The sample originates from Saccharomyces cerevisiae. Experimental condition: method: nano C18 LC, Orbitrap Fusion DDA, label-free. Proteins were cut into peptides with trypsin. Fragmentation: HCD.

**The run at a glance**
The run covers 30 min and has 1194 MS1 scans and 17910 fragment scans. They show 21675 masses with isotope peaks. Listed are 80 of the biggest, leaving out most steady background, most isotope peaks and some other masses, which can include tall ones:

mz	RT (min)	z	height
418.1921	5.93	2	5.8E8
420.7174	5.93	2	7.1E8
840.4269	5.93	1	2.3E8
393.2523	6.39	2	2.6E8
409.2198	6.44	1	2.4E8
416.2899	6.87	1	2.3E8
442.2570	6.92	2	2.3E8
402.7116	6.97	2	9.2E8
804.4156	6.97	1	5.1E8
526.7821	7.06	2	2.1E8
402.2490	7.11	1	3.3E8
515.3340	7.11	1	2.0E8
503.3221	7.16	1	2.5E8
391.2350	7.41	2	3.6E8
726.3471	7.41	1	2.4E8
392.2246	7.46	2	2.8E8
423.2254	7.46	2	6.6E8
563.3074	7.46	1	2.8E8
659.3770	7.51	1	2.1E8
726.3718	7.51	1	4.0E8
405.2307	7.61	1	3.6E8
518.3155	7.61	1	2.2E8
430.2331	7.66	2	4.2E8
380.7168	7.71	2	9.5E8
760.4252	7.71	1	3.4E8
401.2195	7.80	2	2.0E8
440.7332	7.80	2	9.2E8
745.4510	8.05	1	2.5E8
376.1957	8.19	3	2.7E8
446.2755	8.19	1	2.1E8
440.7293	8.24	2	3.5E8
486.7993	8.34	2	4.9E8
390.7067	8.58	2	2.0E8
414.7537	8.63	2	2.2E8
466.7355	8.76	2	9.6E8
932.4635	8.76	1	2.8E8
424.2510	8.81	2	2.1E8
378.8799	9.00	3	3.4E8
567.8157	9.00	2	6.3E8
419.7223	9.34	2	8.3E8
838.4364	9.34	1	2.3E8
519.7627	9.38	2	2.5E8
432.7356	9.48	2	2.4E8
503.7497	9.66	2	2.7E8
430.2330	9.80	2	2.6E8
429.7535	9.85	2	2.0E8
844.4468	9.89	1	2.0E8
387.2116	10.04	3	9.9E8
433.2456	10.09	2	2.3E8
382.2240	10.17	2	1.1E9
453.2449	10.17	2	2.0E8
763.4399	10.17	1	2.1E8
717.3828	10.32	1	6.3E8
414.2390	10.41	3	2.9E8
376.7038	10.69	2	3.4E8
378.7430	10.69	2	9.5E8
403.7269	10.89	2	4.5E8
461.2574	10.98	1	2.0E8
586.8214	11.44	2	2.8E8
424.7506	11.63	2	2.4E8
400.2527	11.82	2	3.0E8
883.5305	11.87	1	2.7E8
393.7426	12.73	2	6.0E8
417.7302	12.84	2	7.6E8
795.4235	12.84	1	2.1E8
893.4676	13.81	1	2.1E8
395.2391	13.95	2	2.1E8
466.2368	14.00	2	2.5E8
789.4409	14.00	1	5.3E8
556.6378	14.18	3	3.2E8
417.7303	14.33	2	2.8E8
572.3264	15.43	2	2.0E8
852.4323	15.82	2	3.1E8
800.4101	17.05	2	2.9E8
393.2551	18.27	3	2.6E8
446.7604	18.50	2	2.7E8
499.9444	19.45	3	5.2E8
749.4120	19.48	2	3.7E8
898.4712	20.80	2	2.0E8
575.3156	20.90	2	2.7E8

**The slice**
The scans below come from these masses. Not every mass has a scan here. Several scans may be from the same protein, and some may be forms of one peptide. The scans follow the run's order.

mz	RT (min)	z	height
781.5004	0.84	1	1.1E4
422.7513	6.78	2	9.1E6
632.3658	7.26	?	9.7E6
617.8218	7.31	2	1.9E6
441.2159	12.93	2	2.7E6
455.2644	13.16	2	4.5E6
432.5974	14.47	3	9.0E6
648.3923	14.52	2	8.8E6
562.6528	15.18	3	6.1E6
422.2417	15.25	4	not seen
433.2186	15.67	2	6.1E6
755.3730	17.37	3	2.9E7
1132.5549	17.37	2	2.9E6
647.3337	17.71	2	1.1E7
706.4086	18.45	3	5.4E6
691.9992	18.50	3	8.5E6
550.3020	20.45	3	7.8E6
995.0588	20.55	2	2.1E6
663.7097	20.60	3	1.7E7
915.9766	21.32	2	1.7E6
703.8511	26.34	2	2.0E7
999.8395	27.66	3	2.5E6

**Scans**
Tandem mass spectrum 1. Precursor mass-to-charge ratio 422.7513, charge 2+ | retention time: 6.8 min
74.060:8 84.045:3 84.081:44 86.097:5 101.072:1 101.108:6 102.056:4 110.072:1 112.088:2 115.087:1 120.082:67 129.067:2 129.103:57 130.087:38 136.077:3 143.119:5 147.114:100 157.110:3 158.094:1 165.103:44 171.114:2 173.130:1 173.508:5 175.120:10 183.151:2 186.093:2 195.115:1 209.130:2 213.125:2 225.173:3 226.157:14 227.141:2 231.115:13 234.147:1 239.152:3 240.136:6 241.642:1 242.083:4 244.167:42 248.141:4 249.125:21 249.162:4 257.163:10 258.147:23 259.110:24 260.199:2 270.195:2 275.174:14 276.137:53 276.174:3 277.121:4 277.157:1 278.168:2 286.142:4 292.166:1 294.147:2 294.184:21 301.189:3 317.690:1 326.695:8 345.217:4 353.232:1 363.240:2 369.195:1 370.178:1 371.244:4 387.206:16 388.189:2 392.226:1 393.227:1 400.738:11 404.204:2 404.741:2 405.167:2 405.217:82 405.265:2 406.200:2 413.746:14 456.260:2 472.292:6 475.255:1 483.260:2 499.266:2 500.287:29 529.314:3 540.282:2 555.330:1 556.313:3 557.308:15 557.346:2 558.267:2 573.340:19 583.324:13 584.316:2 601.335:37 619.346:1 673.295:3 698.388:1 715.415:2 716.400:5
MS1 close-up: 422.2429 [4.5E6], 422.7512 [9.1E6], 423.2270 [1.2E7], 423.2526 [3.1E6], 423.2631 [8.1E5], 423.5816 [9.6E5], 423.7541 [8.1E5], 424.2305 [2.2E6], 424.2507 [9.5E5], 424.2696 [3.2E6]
Assignment: RITETPK (prob. 99%)
Source protein: Hydroxymethylglutaryl-CoA synthase (ERG13, P54839)
Assigned peaks: imm T (74.060) | imm E-18 (84.045) | imm K-17 (84.081) | imm L/I (86.097) | imm K (101.108) | imm E (102.056) | imm R-17 (112.088) | y1-18 (129.103) | y1-17 (130.087) | y1 (147.114) | y2-18 (226.157) | y2-17 (227.141) | b4-18^2 (241.642) | y2 (244.167) | b2 (270.195) | b5-18^2 (292.166) | y3 (345.217) | b3-18 (353.232) | b3 (371.244) | p-18^2 (413.746) | a4 (472.292) | b4-17 (483.260) | b4 (500.287) | a5 (573.340) | b5-18 (583.324) | b5 (601.335) | b6 (698.388)

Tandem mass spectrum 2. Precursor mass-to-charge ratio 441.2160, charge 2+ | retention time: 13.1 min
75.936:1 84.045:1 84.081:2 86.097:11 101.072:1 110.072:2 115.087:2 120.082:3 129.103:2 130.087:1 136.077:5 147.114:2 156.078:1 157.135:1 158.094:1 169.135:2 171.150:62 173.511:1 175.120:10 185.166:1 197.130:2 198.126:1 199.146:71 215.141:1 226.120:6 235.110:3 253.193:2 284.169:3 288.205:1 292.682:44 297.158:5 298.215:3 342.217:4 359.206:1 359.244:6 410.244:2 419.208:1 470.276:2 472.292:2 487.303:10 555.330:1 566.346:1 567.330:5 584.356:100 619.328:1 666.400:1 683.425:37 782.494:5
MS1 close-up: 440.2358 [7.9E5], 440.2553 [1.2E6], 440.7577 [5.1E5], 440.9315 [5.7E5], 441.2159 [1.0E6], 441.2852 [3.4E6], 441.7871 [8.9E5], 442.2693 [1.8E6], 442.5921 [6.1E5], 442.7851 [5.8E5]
Assignment: DFM(+15.99)ISPR (prob. 90%)
Source protein: Eukaryotic translation initiation factor 2 subunit gamma (GCD11, P32481)
Assigned peaks: imm L/I (86.097) | imm F (120.082) | y1-17 (158.094) | y1 (175.120) | a2 (235.110) | y3 (359.206) | y4 (472.292) | y5 (619.328)

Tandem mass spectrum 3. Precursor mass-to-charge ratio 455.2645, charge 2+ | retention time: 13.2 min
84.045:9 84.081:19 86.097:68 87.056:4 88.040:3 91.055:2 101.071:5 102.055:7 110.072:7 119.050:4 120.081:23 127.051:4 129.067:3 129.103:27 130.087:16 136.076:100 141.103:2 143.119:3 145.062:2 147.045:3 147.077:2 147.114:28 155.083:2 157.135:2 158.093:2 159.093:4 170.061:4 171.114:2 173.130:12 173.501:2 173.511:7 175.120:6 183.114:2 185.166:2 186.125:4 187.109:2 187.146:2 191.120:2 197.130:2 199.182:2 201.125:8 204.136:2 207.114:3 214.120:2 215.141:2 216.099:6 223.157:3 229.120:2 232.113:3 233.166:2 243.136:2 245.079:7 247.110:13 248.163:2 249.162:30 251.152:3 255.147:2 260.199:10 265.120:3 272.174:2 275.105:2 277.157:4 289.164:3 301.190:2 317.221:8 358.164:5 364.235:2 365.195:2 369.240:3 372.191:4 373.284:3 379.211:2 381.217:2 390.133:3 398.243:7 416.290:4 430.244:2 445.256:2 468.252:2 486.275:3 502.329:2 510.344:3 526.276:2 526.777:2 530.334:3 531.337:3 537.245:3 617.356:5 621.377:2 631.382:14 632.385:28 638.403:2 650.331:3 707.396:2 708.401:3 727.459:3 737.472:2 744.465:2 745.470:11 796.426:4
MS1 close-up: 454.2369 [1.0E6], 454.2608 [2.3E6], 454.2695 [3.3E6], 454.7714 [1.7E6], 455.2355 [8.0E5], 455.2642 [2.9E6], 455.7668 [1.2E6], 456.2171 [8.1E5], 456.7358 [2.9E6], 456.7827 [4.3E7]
Assignment: GDVQHIIK (prob. 90%)
Source protein: Hydroxymethylglutaryl-CoA synthase (ERG13, P54839)
Assigned peaks: imm Q-17 (84.045) | imm K-17 (84.081) | imm L/I (86.097) | imm D (88.040) | imm Q (101.071) | imm H (110.072) | y1-18 (129.103) | y1-17 (130.087) | a2 (145.062) | y1 (147.114) | y2 (260.199) | internal HII (364.235) | internal VQH (365.195) | y6^2 (369.240) | y3 (373.284) | internal QHI (379.211) | y4 (510.344) | b5 (537.245) | y5-17 (621.377) | y5 (638.403) | b6 (650.331) | y6 (737.472)

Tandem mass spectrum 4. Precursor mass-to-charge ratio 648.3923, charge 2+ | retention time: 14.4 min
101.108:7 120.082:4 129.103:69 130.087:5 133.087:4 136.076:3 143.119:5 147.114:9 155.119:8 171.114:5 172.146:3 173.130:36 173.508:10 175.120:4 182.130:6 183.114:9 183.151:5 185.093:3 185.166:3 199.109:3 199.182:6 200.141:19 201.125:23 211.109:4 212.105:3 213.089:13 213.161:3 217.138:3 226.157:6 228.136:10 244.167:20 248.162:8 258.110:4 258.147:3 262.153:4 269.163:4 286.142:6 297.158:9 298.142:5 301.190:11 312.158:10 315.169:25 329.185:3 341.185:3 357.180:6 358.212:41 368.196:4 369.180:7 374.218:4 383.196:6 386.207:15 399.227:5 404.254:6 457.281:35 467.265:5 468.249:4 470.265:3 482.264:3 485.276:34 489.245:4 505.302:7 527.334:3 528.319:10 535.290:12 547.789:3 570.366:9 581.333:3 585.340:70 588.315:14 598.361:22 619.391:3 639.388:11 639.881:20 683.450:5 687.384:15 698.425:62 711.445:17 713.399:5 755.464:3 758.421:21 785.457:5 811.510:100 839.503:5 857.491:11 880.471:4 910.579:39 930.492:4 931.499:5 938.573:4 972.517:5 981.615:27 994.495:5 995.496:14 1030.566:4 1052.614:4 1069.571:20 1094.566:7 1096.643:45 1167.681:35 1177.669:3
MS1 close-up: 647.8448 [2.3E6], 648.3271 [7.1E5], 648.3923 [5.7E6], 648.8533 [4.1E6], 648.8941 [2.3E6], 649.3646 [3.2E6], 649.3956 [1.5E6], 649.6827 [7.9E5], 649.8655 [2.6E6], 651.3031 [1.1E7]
Assignment: KADAVLLGAVGGPK (prob. 99%)
Source protein: 3-isopropylmalate dehydrogenase (LEU2, P04173)
Assigned peaks: a1 (101.108) | y1-18 (129.103) | y1-17 (130.087) | internal AV-28 (143.119) | y1 (147.114) | internal AV (171.114) | a2 (172.146) | b2-18 (182.130) | b2-17 (183.114) | internal VL-28 (185.166) | b2 (200.141) | internal GGP (212.105) | internal VL (213.161) | y2-18 (226.157) | internal GAV (228.136) | y2 (244.167) | internal ADA (258.110) | internal DAV (286.142) | b3-18 (297.158) | b3-17 (298.142) | y3 (301.190) | b3 (315.169) | y4-17 (341.185) | internal ADAV (357.180) | y4 (358.212) | b4-18 (368.196) | b4-17 (369.180) | b4 (386.207) | internal DAVL (399.227) | y5 (457.281) | b5-18 (467.265) | b5-17 (468.249) | b5 (485.276) | y6 (528.319) | a6 (570.366) | b6-17 (581.333) | y7 (585.340) | b6 (598.361) | p-18^2 (639.388) | p-17^2 (639.881) | a7 (683.450) | y8 (698.425) | b7 (711.445) | y9 (811.510) | b9 (839.503) | y10 (910.579) | b10 (938.573) | y11 (981.615) | b12 (1052.614) | y12 (1096.643) | y13 (1167.681)

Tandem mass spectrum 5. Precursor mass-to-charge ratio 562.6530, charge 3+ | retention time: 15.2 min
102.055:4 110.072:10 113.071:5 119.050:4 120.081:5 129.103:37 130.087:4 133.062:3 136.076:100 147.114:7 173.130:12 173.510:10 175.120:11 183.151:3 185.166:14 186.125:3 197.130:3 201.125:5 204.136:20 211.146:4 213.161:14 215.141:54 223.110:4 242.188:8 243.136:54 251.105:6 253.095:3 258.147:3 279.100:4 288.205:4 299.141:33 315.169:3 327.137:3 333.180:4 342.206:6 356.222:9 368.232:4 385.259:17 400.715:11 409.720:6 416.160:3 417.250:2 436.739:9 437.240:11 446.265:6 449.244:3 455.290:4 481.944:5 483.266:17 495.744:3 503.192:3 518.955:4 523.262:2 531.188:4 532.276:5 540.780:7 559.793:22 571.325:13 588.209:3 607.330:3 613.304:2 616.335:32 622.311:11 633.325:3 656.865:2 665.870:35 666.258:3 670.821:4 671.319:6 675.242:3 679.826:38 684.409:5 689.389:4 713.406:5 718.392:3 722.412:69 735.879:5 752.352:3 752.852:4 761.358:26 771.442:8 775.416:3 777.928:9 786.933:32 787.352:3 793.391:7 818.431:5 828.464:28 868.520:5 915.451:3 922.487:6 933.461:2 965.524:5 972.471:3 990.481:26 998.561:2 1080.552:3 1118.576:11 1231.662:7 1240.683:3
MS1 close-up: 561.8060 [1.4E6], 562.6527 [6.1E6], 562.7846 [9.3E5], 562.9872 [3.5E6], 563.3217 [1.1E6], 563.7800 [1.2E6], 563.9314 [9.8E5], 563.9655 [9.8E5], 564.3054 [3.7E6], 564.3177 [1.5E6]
Assignment: LEIVLKGDEKDLEGK (prob. 99%)
Source protein: Elongation factor 2 (EFT1, P32324)
Assigned peaks: imm E (102.055) | y1-18 (129.103) | y1-17 (130.087) | y1 (147.114) | internal IV-28 (185.166) | y2-18 (186.125) | y2 (204.136) | internal IV (213.161) | a2 (215.141) | internal LK (242.188) | b2 (243.136) | internal EK (258.147) | y3-18 (315.169) | y3 (333.180) | internal EIV (342.206) | b3 (356.222) | y7-18^2 (400.715) | y7^2 (409.720) | y4 (446.265) | b4 (455.290) | y13^3 (481.944) | y9^2 (495.744) | y10^2 (559.793) | y11-18^2 (607.330) | y11^2 (616.335) | y12-18^2 (656.865) | y12^2 (665.870) | y6 (689.389) | y13-18^2 (713.406) | y13^2 (722.412) | y14-18^2 (777.928) | y14^2 (786.933) | y7 (818.431) | b8 (868.520) | y8-18 (915.451) | y8 (933.461) | y9-18 (972.471) | y9 (990.481) | y10 (1118.576) | y11 (1231.662) | b11 (1240.683)

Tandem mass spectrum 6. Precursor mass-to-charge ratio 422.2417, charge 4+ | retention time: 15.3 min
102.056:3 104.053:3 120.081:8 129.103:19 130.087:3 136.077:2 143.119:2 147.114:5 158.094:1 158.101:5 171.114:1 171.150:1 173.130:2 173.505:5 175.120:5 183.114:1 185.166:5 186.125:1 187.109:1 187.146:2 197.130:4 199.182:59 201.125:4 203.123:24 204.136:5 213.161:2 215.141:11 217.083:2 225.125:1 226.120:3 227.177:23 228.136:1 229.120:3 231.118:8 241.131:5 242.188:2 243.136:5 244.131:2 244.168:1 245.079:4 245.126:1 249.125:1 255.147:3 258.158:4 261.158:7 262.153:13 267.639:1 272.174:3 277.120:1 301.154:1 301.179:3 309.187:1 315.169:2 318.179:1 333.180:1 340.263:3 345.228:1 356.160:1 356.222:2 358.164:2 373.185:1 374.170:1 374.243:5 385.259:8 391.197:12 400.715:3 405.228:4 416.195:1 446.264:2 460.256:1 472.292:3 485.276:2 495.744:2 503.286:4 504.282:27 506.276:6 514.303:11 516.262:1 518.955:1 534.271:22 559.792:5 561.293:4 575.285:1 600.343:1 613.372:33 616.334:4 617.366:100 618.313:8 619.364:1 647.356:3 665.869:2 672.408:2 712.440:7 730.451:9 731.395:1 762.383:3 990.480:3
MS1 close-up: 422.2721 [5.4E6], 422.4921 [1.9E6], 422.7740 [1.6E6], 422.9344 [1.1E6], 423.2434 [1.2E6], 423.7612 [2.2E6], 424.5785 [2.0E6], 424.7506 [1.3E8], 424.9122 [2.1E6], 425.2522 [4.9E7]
Same neutral mass as scan 5, in a different charge state and at about the same time. Recurring here: that scan's y2, y3, y4, y9, y9^2, y10^2, y11^2 and y12^2.
Assignment: LEIVLKGDEKDLEGK (prob. 90%)
Source protein: Elongation factor 2 (EFT1, P32324)
Assigned peaks: imm E (102.056) | y1-18 (129.103) | y1-17 (130.087) | y1 (147.114) | y2-18 (186.125) | y2-17 (187.109) | y2 (204.136) | a2 (215.141) | b2-18 (225.125) | b2 (243.136) | y3-18 (315.169) | y3 (333.180) | b3 (356.222) | y7-18^2 (400.715) | y4 (446.264) | y9^2 (495.744) | y10^2 (559.792) | y5 (561.293) | y11^2 (616.334) | y12^2 (665.869) | y9 (990.480)

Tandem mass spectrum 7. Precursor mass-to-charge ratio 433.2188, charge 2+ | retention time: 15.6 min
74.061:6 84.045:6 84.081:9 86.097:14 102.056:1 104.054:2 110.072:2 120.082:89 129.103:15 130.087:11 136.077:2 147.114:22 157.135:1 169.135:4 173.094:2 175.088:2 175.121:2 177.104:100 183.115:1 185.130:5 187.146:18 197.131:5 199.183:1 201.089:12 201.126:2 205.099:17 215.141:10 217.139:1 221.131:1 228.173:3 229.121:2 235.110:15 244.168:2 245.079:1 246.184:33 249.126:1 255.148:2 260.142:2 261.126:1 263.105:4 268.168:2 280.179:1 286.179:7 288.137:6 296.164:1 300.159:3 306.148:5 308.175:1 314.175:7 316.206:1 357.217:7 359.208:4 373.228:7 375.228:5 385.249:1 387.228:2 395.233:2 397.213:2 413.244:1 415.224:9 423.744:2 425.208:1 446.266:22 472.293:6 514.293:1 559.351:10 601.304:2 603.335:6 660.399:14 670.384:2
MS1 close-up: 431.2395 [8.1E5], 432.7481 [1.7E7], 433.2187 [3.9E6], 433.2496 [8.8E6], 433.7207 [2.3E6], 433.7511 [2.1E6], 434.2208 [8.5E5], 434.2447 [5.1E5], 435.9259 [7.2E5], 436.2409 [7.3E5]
Against scan 2, the neutral mass is about 15.99 Da lighter. Shared peaks include that scan's y1, y3 and y4. Shifted by that mass: that scan's y5 to 603.335.
Assignment: DFMISPR (prob. 85%)
Source protein: Eukaryotic translation initiation factor 2 subunit gamma (GCD11, P32481)
Assigned peaks: imm L/I (86.097) | imm M (104.054) | imm F (120.082) | y1 (175.121) | a2 (235.110) | y2-17 (255.148) | b2 (263.105) | y3 (359.208) | y4 (472.293) | y5 (603.335)

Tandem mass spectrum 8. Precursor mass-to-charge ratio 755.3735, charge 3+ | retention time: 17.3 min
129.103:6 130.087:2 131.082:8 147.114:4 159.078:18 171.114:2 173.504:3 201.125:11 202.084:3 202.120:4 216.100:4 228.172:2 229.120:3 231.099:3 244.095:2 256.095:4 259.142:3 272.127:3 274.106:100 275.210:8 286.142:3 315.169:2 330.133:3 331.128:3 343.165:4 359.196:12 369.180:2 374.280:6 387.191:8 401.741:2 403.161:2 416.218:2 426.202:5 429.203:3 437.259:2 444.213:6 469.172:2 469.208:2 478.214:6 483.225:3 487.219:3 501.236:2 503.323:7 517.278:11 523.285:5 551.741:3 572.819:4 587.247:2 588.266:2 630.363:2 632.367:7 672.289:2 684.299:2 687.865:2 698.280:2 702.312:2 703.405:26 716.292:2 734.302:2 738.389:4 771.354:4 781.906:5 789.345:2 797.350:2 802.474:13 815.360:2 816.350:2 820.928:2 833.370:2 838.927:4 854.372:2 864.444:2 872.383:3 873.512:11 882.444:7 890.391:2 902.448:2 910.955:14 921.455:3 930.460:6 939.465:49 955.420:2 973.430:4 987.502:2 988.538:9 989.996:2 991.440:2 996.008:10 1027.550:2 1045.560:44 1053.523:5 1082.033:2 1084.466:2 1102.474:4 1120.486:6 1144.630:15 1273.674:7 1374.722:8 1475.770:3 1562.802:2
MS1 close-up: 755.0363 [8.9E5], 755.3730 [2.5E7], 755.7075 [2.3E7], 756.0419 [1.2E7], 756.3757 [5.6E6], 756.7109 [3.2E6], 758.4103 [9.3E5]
Assignment: TGDLGGSNSTTEVGDAVAEEVKK (prob. 99%)
Source protein: 3-isopropylmalate dehydrogenase (LEU2, P04173)
Assigned peaks: y1-18 (129.103) | y1-17 (130.087) | a2 (131.082) | y1 (147.114) | b2 (159.078) | internal LG (171.114) | internal DL-28 (201.125) | internal SN (202.084) | internal VK (228.172) | internal DL (229.120) | internal TE (231.099) | internal GDA (244.095) | b3-18 (256.095) | internal VGD (272.127) | b3 (274.106) | y2 (275.210) | internal GDL (286.142) | internal LGGS (315.169) | internal AEE (330.133) | internal GDLG (343.165) | a4 (359.196) | b4-18 (369.180) | y3 (374.280) | b4 (387.191) | y7^2 (401.741) | a5 (416.218) | b5-18 (426.202) | internal VAEE (429.203) | y8^2 (437.259) | b5 (444.213) | b6-18 (483.225) | b6 (501.236) | y4 (503.323) | y10^2 (523.285) | y11^2 (572.819) | b7 (588.266) | y5 (632.367) | b8-18 (684.299) | y13^2 (687.865) | b8 (702.312) | y6 (703.405) | y14^2 (738.389) | y15^2 (781.906) | b9 (789.345) | y7 (802.474) | y16^2 (838.927) | b10-18 (872.383) | y8 (873.512) | y17^2 (882.444) | b10 (890.391) | y18-17^2 (902.448) | y18^2 (910.955) | y19-18^2 (930.460) | y19^2 (939.465) | b11-18 (973.430) | y20-17^2 (987.502) | y9 (988.538) | b11 (991.440) | y20^2 (996.008) | y10-18 (1027.550) | y10 (1045.560) | y21^2 (1053.523) | y22^2 (1082.033) | b12-18 (1102.474) | b12 (1120.486) | y11 (1144.630) | y12 (1273.674) | y13 (1374.722) | y14 (1475.770) | y15 (1562.802)

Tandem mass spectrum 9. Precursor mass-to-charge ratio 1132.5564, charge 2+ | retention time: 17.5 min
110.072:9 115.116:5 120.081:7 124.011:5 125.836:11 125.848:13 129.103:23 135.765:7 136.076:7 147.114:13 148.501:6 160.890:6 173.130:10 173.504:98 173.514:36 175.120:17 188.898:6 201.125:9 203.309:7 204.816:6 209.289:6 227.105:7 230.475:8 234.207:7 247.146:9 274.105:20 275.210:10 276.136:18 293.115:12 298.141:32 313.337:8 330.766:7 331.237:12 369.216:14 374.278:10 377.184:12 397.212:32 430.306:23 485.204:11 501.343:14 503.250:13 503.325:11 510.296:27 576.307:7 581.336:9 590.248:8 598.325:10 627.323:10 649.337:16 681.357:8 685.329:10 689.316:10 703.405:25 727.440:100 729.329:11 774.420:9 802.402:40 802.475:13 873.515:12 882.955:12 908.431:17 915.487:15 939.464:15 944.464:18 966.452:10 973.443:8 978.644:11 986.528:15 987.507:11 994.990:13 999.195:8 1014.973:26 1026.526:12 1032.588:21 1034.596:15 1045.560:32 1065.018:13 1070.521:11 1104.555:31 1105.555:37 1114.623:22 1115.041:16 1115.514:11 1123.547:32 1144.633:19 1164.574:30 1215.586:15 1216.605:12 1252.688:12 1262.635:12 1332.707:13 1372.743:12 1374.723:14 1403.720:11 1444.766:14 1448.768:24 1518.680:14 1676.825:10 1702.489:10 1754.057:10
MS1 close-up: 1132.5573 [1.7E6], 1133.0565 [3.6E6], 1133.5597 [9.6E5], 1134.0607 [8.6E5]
Same neutral mass as scan 8, at another charge and at about the same time. Recurring here: scan 8's y4, y6, y7, y8, y10, y11, y13 and y19^2.
Assignment: TGDLGGSNSTTEVGDAVAEEVKK (prob. 90%)
Source protein: 3-isopropylmalate dehydrogenase (LEU2, P04173)
Assigned peaks: y1-18 (129.103) | y1 (147.114) | b3 (274.105) | y2 (275.210) | y3 (374.278) | y4 (503.325) | y6 (703.405) | y7 (802.475) | y8 (873.515) | y19^2 (939.464) | b11-18 (973.443) | y20-17^2 (987.507) | y10 (1045.560) | p-18^2 (1123.547) | y11 (1144.633) | y13 (1374.723)

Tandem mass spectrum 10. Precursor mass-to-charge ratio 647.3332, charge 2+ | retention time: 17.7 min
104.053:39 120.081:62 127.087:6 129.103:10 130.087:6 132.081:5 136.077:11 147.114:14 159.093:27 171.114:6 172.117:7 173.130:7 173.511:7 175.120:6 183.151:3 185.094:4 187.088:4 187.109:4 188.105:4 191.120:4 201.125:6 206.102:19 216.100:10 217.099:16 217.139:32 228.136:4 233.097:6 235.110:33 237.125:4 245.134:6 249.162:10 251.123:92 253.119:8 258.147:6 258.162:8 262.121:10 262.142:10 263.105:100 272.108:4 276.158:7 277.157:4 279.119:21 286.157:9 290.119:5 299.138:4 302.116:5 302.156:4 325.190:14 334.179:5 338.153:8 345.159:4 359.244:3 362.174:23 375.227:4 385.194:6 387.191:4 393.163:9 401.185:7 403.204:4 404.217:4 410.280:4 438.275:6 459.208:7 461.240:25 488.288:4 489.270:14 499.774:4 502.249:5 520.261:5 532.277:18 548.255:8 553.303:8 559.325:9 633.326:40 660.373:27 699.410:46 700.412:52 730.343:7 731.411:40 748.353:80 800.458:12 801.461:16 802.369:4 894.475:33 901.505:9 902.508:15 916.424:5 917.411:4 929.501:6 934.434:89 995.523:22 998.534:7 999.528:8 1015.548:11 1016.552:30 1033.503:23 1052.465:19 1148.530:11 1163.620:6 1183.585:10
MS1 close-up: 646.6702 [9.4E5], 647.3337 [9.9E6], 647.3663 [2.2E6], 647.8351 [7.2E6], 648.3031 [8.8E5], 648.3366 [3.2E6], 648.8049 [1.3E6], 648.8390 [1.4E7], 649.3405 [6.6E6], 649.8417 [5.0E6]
Assignment: MFNTTPINIDK (prob. 99%)
Source protein: 3-hydroxyanthranilate 3,4-dioxygenase (BNA1, P47096)
Assigned peaks: imm M (104.053) | imm F (120.081) | y1-18 (129.103) | y1-17 (130.087) | y1 (147.114) | a2 (251.123) | y2 (262.142) | b2 (279.119) | internal PIN (325.190) | y3 (375.227) | b3 (393.163) | internal PINI (438.275) | y4 (489.270) | internal PINID (553.303) | y6 (699.410) | y7 (800.458) | y8 (901.505) | y9 (1015.548)

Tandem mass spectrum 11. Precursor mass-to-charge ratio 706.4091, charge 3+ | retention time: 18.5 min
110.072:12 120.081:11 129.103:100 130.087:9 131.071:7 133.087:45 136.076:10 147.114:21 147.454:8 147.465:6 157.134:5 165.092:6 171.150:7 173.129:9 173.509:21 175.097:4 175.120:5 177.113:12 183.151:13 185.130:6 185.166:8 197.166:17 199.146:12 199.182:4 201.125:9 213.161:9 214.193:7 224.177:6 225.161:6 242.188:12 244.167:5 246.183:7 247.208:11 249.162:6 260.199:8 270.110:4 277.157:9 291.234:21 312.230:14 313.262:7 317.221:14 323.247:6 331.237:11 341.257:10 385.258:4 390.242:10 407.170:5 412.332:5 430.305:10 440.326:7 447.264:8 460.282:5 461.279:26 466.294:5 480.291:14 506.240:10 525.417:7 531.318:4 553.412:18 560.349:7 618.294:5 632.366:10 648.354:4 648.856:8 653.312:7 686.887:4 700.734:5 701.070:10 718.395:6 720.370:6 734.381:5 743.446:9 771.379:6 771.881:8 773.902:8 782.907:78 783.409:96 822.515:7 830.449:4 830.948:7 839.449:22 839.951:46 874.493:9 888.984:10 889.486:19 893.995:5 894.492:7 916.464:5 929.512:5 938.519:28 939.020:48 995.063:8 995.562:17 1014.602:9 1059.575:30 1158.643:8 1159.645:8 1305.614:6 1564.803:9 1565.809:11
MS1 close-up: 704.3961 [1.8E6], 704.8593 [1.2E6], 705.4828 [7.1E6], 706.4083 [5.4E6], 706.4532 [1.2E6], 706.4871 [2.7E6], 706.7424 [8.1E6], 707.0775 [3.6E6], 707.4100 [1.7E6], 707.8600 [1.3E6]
Assignment: KIVVLPGDHVGQEITAEAIK (prob. 99%)
Source protein: 3-isopropylmalate dehydrogenase (LEU2, P04173)
Assigned peaks: imm H (110.072) | y1-18 (129.103) | y1-17 (130.087) | y1 (147.114) | a2 (214.193) | b2-18 (224.177) | b2-17 (225.161) | b2 (242.188) | y2 (260.199) | internal PGD (270.110) | internal IVV (312.230) | a3 (313.262) | b6-17^2 (317.221) | b3-18 (323.247) | y3 (331.237) | b3 (341.257) | internal PGDH (407.170) | a4 (412.332) | b4 (440.326) | y4 (460.282) | b9^2 (480.291) | internal PGDHV (506.240) | a5 (525.417) | y5 (531.318) | b5 (553.412) | y6 (632.366) | y12^2 (648.354) | b13^2 (686.887) | p-17^3 (700.734) | p-17^3 M+1 (701.070) | y14^2 (734.381) | y15-18^2 (773.902) | y15^2 (782.907) | y15^2 M+1 (783.409) | b8 (822.515) | y16-18^2 (830.449) | y16-18^2 M+1 (830.948) | y16^2 (839.449) | y8 (874.493) | y17^2 (888.984) | y17^2 M+1 (889.486) | b17^2 (893.995) | b17^2 M+1 (894.492) | b18^2 (929.512) | y18^2 (938.519) | y18^2 M+1 (939.020) | y19^2 (995.063) | y19^2 M+1 (995.562) | y10 (1059.575) | y11 (1158.643) | y11 M+1 (1159.645) | y15 (1564.803) | y15 M+1 (1565.809)

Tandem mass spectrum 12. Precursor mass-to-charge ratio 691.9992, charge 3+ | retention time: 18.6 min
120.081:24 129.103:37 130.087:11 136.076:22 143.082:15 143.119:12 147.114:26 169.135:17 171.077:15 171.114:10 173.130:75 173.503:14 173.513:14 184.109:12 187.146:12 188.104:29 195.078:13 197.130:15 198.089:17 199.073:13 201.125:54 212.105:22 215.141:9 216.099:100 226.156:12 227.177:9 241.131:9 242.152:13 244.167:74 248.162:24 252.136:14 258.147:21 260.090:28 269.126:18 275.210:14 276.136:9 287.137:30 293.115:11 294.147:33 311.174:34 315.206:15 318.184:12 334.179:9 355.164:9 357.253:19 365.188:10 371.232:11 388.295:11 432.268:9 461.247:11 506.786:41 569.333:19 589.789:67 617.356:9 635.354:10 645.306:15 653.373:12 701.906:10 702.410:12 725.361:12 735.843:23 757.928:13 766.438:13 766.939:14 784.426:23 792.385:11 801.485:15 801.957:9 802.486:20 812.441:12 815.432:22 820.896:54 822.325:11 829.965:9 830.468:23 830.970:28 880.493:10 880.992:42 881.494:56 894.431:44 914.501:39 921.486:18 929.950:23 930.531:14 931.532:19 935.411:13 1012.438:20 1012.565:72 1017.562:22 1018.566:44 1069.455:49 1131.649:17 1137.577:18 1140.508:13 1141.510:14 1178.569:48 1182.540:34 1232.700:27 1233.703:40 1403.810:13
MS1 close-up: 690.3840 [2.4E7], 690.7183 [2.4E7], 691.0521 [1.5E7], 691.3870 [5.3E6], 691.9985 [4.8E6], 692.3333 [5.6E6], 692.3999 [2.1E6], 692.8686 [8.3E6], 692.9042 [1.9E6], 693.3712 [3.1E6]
Assignment: NTAFGLYEPC(+57.02)HGSAPDLPK (prob. 99%)
Source protein: 3-isopropylmalate dehydrogenase (LEU2, P04173)
Assigned peaks: imm F (120.081) | y1-18 (129.103) | y1-17 (130.087) | imm Y (136.076) | y1 (147.114) | a2 (188.104) | b2-18 (198.089) | b2-17 (199.073) | b2 (216.099) | y2-18 (226.156) | y2 (244.167) | b3-18 (269.126) | internal AFG (276.136) | b3 (287.137) | internal FGL (318.184) | internal GLY (334.179) | y3 (357.253) | y9^2 (461.247) | y5 (569.333) | y11^2 (589.789) | y12-18^2 (645.306) | y13^2 (735.843) | y8 (784.426) | y14^2 (792.385) | y15^2 (820.896) | y16^2 (894.431) | y9 (921.486) | y17^2 (929.950) | y11 (1178.569)
Likely also present: SLGLVVSVNAEPAK (2+, m/z 692.40): b2 (201.125) | b3 (258.147) | y3 (315.206) | b4 (371.232) | y8 (815.432) | y9 (914.501)

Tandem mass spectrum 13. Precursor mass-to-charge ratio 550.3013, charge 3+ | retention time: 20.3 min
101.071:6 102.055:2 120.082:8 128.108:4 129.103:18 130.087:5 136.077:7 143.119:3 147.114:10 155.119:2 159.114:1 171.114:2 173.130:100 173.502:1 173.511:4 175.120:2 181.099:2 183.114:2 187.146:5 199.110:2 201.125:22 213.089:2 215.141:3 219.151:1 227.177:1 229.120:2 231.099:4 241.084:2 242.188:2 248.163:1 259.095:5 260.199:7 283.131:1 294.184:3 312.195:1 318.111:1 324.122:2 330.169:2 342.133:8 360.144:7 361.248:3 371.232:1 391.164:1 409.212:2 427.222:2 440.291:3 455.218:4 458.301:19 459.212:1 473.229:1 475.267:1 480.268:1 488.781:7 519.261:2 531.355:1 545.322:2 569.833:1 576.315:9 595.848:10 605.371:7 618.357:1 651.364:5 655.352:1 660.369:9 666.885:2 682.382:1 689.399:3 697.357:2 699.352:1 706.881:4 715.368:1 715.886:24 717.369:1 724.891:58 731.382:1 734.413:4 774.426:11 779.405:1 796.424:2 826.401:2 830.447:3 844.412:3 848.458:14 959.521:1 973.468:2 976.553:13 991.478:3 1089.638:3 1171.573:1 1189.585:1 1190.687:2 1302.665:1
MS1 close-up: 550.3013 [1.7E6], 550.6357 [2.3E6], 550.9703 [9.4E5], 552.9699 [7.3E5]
Assignment: TVEETIKNEFPTLK (prob. 99%)
Source protein: 3-isopropylmalate dehydrogenase (LEU2, P04173)
Assigned peaks: imm E (102.055) | imm F (120.082) | y1-18 (129.103) | y1-17 (130.087) | y1 (147.114) | internal PT-28 (171.114) | a2 (173.130) | internal PT-18 (181.099) | b2-18 (183.114) | internal TI-28 (187.146) | internal PT (199.110) | b2 (201.125) | internal ET-18 (213.089) | internal TI (215.141) | internal VE (229.120) | internal ET (231.099) | internal EE-18 (241.084) | y2-18 (242.188) | internal EE (259.095) | y2 (260.199) | y5-18^2 (294.184) | internal PTL (312.195) | b3 (330.169) | internal EET-18 (342.133) | internal EET (360.144) | y3 (361.248) | internal NEF (391.164) | y4-18 (440.291) | y4 (458.301) | b4 (459.212) | internal EETI (473.229) | y8-17^2 (480.268) | y8^2 (488.781) | internal KNEF (519.261) | y9^2 (545.322) | y10^2 (595.848) | y5 (605.371) | y11-18^2 (651.364) | y11^2 (660.369) | y12-18^2 (715.886) | y12^2 (724.891) | y6 (734.413) | y13^2 (774.426) | y7-18 (830.447) | y7 (848.458) | y8-17 (959.521) | y8 (976.553) | y9 (1089.638) | y10 (1190.687)

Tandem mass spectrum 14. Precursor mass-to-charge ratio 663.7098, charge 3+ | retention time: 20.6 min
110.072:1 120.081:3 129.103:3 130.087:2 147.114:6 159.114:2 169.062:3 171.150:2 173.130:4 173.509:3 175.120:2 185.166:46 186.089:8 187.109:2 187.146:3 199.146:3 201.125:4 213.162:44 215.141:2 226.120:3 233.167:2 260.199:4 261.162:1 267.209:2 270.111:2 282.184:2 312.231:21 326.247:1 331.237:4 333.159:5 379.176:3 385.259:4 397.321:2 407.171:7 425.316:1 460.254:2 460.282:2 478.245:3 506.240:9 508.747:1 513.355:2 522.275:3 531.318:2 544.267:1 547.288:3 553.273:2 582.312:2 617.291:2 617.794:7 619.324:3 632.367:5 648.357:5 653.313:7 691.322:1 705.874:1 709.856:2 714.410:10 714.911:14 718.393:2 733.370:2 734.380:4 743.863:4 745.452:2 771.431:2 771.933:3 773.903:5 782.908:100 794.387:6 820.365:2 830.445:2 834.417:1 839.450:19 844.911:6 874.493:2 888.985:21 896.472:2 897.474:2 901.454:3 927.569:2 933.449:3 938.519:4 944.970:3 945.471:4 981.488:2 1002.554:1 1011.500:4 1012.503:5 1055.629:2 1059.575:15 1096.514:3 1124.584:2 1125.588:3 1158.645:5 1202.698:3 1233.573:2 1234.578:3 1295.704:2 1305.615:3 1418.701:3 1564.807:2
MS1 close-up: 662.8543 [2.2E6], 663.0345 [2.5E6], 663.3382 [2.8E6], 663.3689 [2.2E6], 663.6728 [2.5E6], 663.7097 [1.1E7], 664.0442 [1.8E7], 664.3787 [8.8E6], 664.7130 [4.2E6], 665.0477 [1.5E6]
Against scan 11, the neutral mass is about 128.10 Da lighter. Shared peaks include that scan's y11, y12^2, y14^2, y15, y15^2, y16^2, y17^2 and y18^2. Shifted by that mass: that scan's b3 to 213.162 (b2 here), b4 to 312.231 (b3 here), b5 to 425.316 (b4 here).
Assignment: IVVLPGDHVGQEITAEAIK (prob. 99%)
Source protein: 3-isopropylmalate dehydrogenase (LEU2, P04173)
Assigned peaks: imm H (110.072) | y1-18 (129.103) | y1-17 (130.087) | y1 (147.114) | internal VV-28 (171.150) | a2 (185.166) | internal IT-28 (187.146) | internal VV (199.146) | b2 (213.162) | internal IT (215.141) | y2 (260.199) | internal PGD (270.111) | b3 (312.231) | y3 (331.237) | a4 (397.321) | internal PGDH (407.171) | b4 (425.316) | y4 (460.282) | internal PGDHV (506.240) | y5 (531.318) | y6 (632.367) | y12^2 (648.357) | y13^2 (705.874) | y14^2 (734.380) | y7 (745.452) | y15-18^2 (773.903) | y15^2 (782.908) | y16-18^2 (830.445) | y16^2 (839.450) | y8 (874.493) | y17^2 (888.985) | y18^2 (938.519) | y9 (1002.554) | y10 (1059.575) | y11 (1158.645) | y12 (1295.704) | y15 (1564.807)
Likely also present: GQFLNPQFQTDVVKPLR (3+, m/z 663.04): y1 (175.120) | b2 (186.089) | b3 (333.159) | y3 (385.259) | y4 (513.355) | y8 (927.569) | y9 (1055.629) | y10 (1202.698)

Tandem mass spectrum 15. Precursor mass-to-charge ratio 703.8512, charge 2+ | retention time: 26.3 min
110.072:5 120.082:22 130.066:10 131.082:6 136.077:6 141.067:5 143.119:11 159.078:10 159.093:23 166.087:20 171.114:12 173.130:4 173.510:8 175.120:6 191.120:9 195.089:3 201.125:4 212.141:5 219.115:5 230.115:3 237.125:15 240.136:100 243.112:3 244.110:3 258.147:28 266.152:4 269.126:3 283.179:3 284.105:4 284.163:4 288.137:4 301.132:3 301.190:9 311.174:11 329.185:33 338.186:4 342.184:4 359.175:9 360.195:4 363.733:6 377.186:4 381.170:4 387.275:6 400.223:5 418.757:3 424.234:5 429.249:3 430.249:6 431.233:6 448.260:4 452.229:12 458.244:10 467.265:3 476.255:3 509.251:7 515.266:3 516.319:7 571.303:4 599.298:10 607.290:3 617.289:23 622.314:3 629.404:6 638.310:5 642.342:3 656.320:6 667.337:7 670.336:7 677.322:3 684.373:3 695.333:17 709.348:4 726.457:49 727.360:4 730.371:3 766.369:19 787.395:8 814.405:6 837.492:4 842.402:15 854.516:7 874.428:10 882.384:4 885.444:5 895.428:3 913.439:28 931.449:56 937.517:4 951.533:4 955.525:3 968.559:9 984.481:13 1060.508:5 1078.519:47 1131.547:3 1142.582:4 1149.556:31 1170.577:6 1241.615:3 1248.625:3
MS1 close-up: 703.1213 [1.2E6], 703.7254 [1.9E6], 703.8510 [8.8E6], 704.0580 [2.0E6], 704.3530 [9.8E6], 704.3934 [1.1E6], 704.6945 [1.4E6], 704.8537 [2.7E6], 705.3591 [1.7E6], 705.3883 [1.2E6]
Assignment: GTVAFGSGLHGWAF (prob. 99%)
Source protein: Elongation factor 2 (EFT1, P32324)
Assigned peaks: imm H (110.072) | imm F (120.082) | a2 (131.082) | b2-18 (141.067) | internal VA-28 (143.119) | b2 (159.078) | imm W (159.093) | y1 (166.087) | internal VA (171.114) | internal TV-28 (173.130) | internal HG (195.089) | internal TV (201.125) | y2-18 (219.115) | y2 (237.125) | b3-18 (240.136) | internal GW (244.110) | b3 (258.147) | a4 (301.190) | b4-18 (311.174) | b4 (329.185) | internal HGW (381.170) | a5 (448.260) | b5-18 (458.244) | b5 (476.255) | b6-18 (515.266) | y5 (617.289) | p-17^2 (695.333) | y6 (730.371) | y7 (787.395) | y8 (874.428) | y9-18 (913.439) | y9 (931.449) | y10-18 (1060.508) | y10 (1078.519) | y11-18 (1131.547) | a12 (1142.582) | y11 (1149.556) | b12 (1170.577) | b13 (1241.615) | y12 (1248.625)

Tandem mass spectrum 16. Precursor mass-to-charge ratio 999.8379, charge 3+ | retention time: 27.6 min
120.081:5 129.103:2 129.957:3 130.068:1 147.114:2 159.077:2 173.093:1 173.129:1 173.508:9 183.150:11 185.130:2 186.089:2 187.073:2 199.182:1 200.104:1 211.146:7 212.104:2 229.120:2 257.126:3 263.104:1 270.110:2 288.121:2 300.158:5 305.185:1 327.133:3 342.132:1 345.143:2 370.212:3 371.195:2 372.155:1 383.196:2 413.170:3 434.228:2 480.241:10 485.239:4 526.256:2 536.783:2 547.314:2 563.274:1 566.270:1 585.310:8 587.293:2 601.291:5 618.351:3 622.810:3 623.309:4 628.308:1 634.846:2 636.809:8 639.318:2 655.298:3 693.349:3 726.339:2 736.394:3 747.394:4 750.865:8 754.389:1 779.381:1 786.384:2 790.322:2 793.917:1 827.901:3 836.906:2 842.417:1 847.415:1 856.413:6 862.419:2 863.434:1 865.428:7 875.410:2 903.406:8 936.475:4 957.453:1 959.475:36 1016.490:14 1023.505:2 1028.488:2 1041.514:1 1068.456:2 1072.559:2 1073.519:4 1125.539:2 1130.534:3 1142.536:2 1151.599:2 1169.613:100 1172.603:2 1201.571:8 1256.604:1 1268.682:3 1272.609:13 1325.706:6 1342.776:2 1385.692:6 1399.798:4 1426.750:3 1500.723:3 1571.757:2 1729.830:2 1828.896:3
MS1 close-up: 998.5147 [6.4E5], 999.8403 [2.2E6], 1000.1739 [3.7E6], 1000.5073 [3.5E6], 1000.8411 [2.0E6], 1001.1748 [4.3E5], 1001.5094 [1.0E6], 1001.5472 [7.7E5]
Assignment: FDFENHLIGGAAIDATGVPLPDEALEASK (prob. 99%)
Source protein: 3-isopropylmalate dehydrogenase (LEU2, P04173)
Assigned peaks: imm F (120.081) | y1-18 (129.103) | y1 (147.114) | internal TG (159.077) | internal AT (173.093) | internal PL-28 (183.150) | internal AI (185.130) | internal GGA (186.089) | internal DA (187.073) | internal GAA (200.104) | internal PL (211.146) | internal ID (229.120) | internal GGAA (257.126) | b2 (263.104) | internal DAT-18 (270.110) | internal DAT (288.121) | internal AID (300.158) | y3 (305.185) | internal PDE (342.132) | internal DATG (345.143) | internal AAID (371.195) | internal PDEA (413.170) | y4 (434.228) | y9^2 (480.241) | internal PDEAL (526.256) | y10^2 (536.783) | y5 (547.314) | y11^2 (585.310) | b11^2 (601.291) | y6 (618.351) | internal PLPDEA (623.309) | y12^2 (634.846) | b12^2 (636.809) | internal PDEALE (655.298) | b13^2 (693.349) | y7 (747.394) | b14^2 (750.865) | b15^2 (786.384) | b6 (790.322) | b16-18^2 (827.901) | b16^2 (836.906) | b17-18^2 (856.413) | y8 (862.419) | a7 (875.410) | b7 (903.406) | y9 (959.475) | b8 (1016.490) | y10 (1072.559) | b9 (1073.519) | b10 (1130.534) | y11-18 (1151.599) | y11 (1169.613) | b11 (1201.571) | y12 (1268.682) | b12 (1272.609) | y13 (1325.706) | b13 (1385.692) | y14 (1426.750) | b14 (1500.723) | b15 (1571.757) | b17 (1729.830) | b18 (1828.896)

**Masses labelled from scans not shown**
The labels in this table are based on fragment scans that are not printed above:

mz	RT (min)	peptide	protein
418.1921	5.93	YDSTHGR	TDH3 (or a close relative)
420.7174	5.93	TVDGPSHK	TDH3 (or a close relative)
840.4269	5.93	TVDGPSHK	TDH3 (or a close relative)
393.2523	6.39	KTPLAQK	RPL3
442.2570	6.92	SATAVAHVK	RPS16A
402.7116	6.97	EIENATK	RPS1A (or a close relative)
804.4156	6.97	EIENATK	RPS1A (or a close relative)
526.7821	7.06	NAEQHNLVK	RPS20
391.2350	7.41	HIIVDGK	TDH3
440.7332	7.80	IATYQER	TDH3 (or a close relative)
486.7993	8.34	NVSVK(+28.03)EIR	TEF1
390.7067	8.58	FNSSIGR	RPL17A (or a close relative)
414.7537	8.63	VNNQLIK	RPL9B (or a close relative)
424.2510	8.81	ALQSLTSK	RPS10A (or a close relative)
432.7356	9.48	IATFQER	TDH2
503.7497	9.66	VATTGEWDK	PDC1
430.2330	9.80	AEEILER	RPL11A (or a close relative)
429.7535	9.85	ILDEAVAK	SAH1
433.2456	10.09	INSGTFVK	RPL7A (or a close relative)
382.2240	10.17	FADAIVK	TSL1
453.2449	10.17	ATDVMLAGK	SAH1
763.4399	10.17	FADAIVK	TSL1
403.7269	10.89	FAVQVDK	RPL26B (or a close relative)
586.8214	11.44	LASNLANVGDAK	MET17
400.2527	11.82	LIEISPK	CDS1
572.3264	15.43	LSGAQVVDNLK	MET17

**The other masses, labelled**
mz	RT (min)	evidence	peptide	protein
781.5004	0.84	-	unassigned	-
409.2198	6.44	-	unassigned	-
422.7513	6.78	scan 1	RITETPK	ERG13
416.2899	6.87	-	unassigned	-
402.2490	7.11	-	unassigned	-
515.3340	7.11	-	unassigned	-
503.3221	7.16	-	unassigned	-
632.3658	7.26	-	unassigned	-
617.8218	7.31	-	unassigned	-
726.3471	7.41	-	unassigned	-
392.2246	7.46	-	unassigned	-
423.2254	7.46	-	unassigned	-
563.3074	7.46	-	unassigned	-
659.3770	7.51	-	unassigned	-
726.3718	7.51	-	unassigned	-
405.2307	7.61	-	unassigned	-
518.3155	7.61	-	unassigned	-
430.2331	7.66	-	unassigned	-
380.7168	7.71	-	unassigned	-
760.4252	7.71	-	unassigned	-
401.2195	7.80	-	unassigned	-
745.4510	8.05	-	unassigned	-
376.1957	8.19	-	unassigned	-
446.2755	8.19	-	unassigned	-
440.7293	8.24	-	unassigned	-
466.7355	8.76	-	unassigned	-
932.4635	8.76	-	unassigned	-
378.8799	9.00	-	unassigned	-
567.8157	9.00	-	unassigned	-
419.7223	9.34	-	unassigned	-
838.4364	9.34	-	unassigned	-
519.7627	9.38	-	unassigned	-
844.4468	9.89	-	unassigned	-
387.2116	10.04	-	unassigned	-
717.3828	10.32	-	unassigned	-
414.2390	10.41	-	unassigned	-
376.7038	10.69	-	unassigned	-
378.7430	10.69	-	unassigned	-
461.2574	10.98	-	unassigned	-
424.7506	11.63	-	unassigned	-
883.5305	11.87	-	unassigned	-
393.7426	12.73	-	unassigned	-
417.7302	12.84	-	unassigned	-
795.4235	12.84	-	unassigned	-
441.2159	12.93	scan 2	DFM(+15.99)ISPR	GCD11
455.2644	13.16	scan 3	GDVQHIIK	ERG13
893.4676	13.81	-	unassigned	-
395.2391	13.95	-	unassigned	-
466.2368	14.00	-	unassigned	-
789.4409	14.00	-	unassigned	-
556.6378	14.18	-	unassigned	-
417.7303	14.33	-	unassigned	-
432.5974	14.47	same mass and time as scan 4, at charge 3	KADAVLLGAVGGPK	LEU2
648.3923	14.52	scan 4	KADAVLLGAVGGPK	LEU2
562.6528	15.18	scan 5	LEIVLKGDEKDLEGK	EFT1
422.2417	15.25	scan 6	LEIVLKGDEKDLEGK	EFT1
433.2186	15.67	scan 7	DFMISPR	GCD11
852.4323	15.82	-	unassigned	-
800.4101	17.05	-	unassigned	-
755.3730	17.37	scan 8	TGDLGGSNSTTEVGDAVAEEVKK	LEU2
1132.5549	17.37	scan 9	TGDLGGSNSTTEVGDAVAEEVKK	LEU2
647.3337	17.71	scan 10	MFNTTPINIDK	BNA1
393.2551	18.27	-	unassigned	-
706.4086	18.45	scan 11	KIVVLPGDHVGQEITAEAIK	LEU2
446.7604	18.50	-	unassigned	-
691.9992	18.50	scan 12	NTAFGLYEPC(+57.02)HGSAPDLPK	LEU2
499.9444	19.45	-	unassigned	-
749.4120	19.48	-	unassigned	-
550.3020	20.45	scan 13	TVEETIKNEFPTLK	LEU2
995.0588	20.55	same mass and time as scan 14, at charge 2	IVVLPGDHVGQEITAEAIK	LEU2
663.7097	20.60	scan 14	IVVLPGDHVGQEITAEAIK	LEU2
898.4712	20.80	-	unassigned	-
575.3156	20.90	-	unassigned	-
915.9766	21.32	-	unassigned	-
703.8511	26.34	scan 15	GTVAFGSGLHGWAF	EFT1
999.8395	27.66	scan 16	FDFENHLIGGAAIDATGVPLPDEALEASK	LEU2

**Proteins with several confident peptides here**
- Scans 1 and 3: 2 peptides of Hydroxymethylglutaryl-CoA synthase (ERG13, P54839). These scans cover residues 418-425 and 436-442 of its 491 residues.
- Scans 4, 8, 9, 11, 12, 13, 14 and 16: 7 peptides of 3-isopropylmalate dehydrogenase (LEU2, P04173). These scans cover residues 6-25, 39-81, 205-218, 278-296 and 339-361 of its 364 residues.
- Scans 5, 6 and 15: 2 peptides of Elongation factor 2 (EFT1, P32324). These scans cover residues 207-220 and 303-317 of its 842 residues.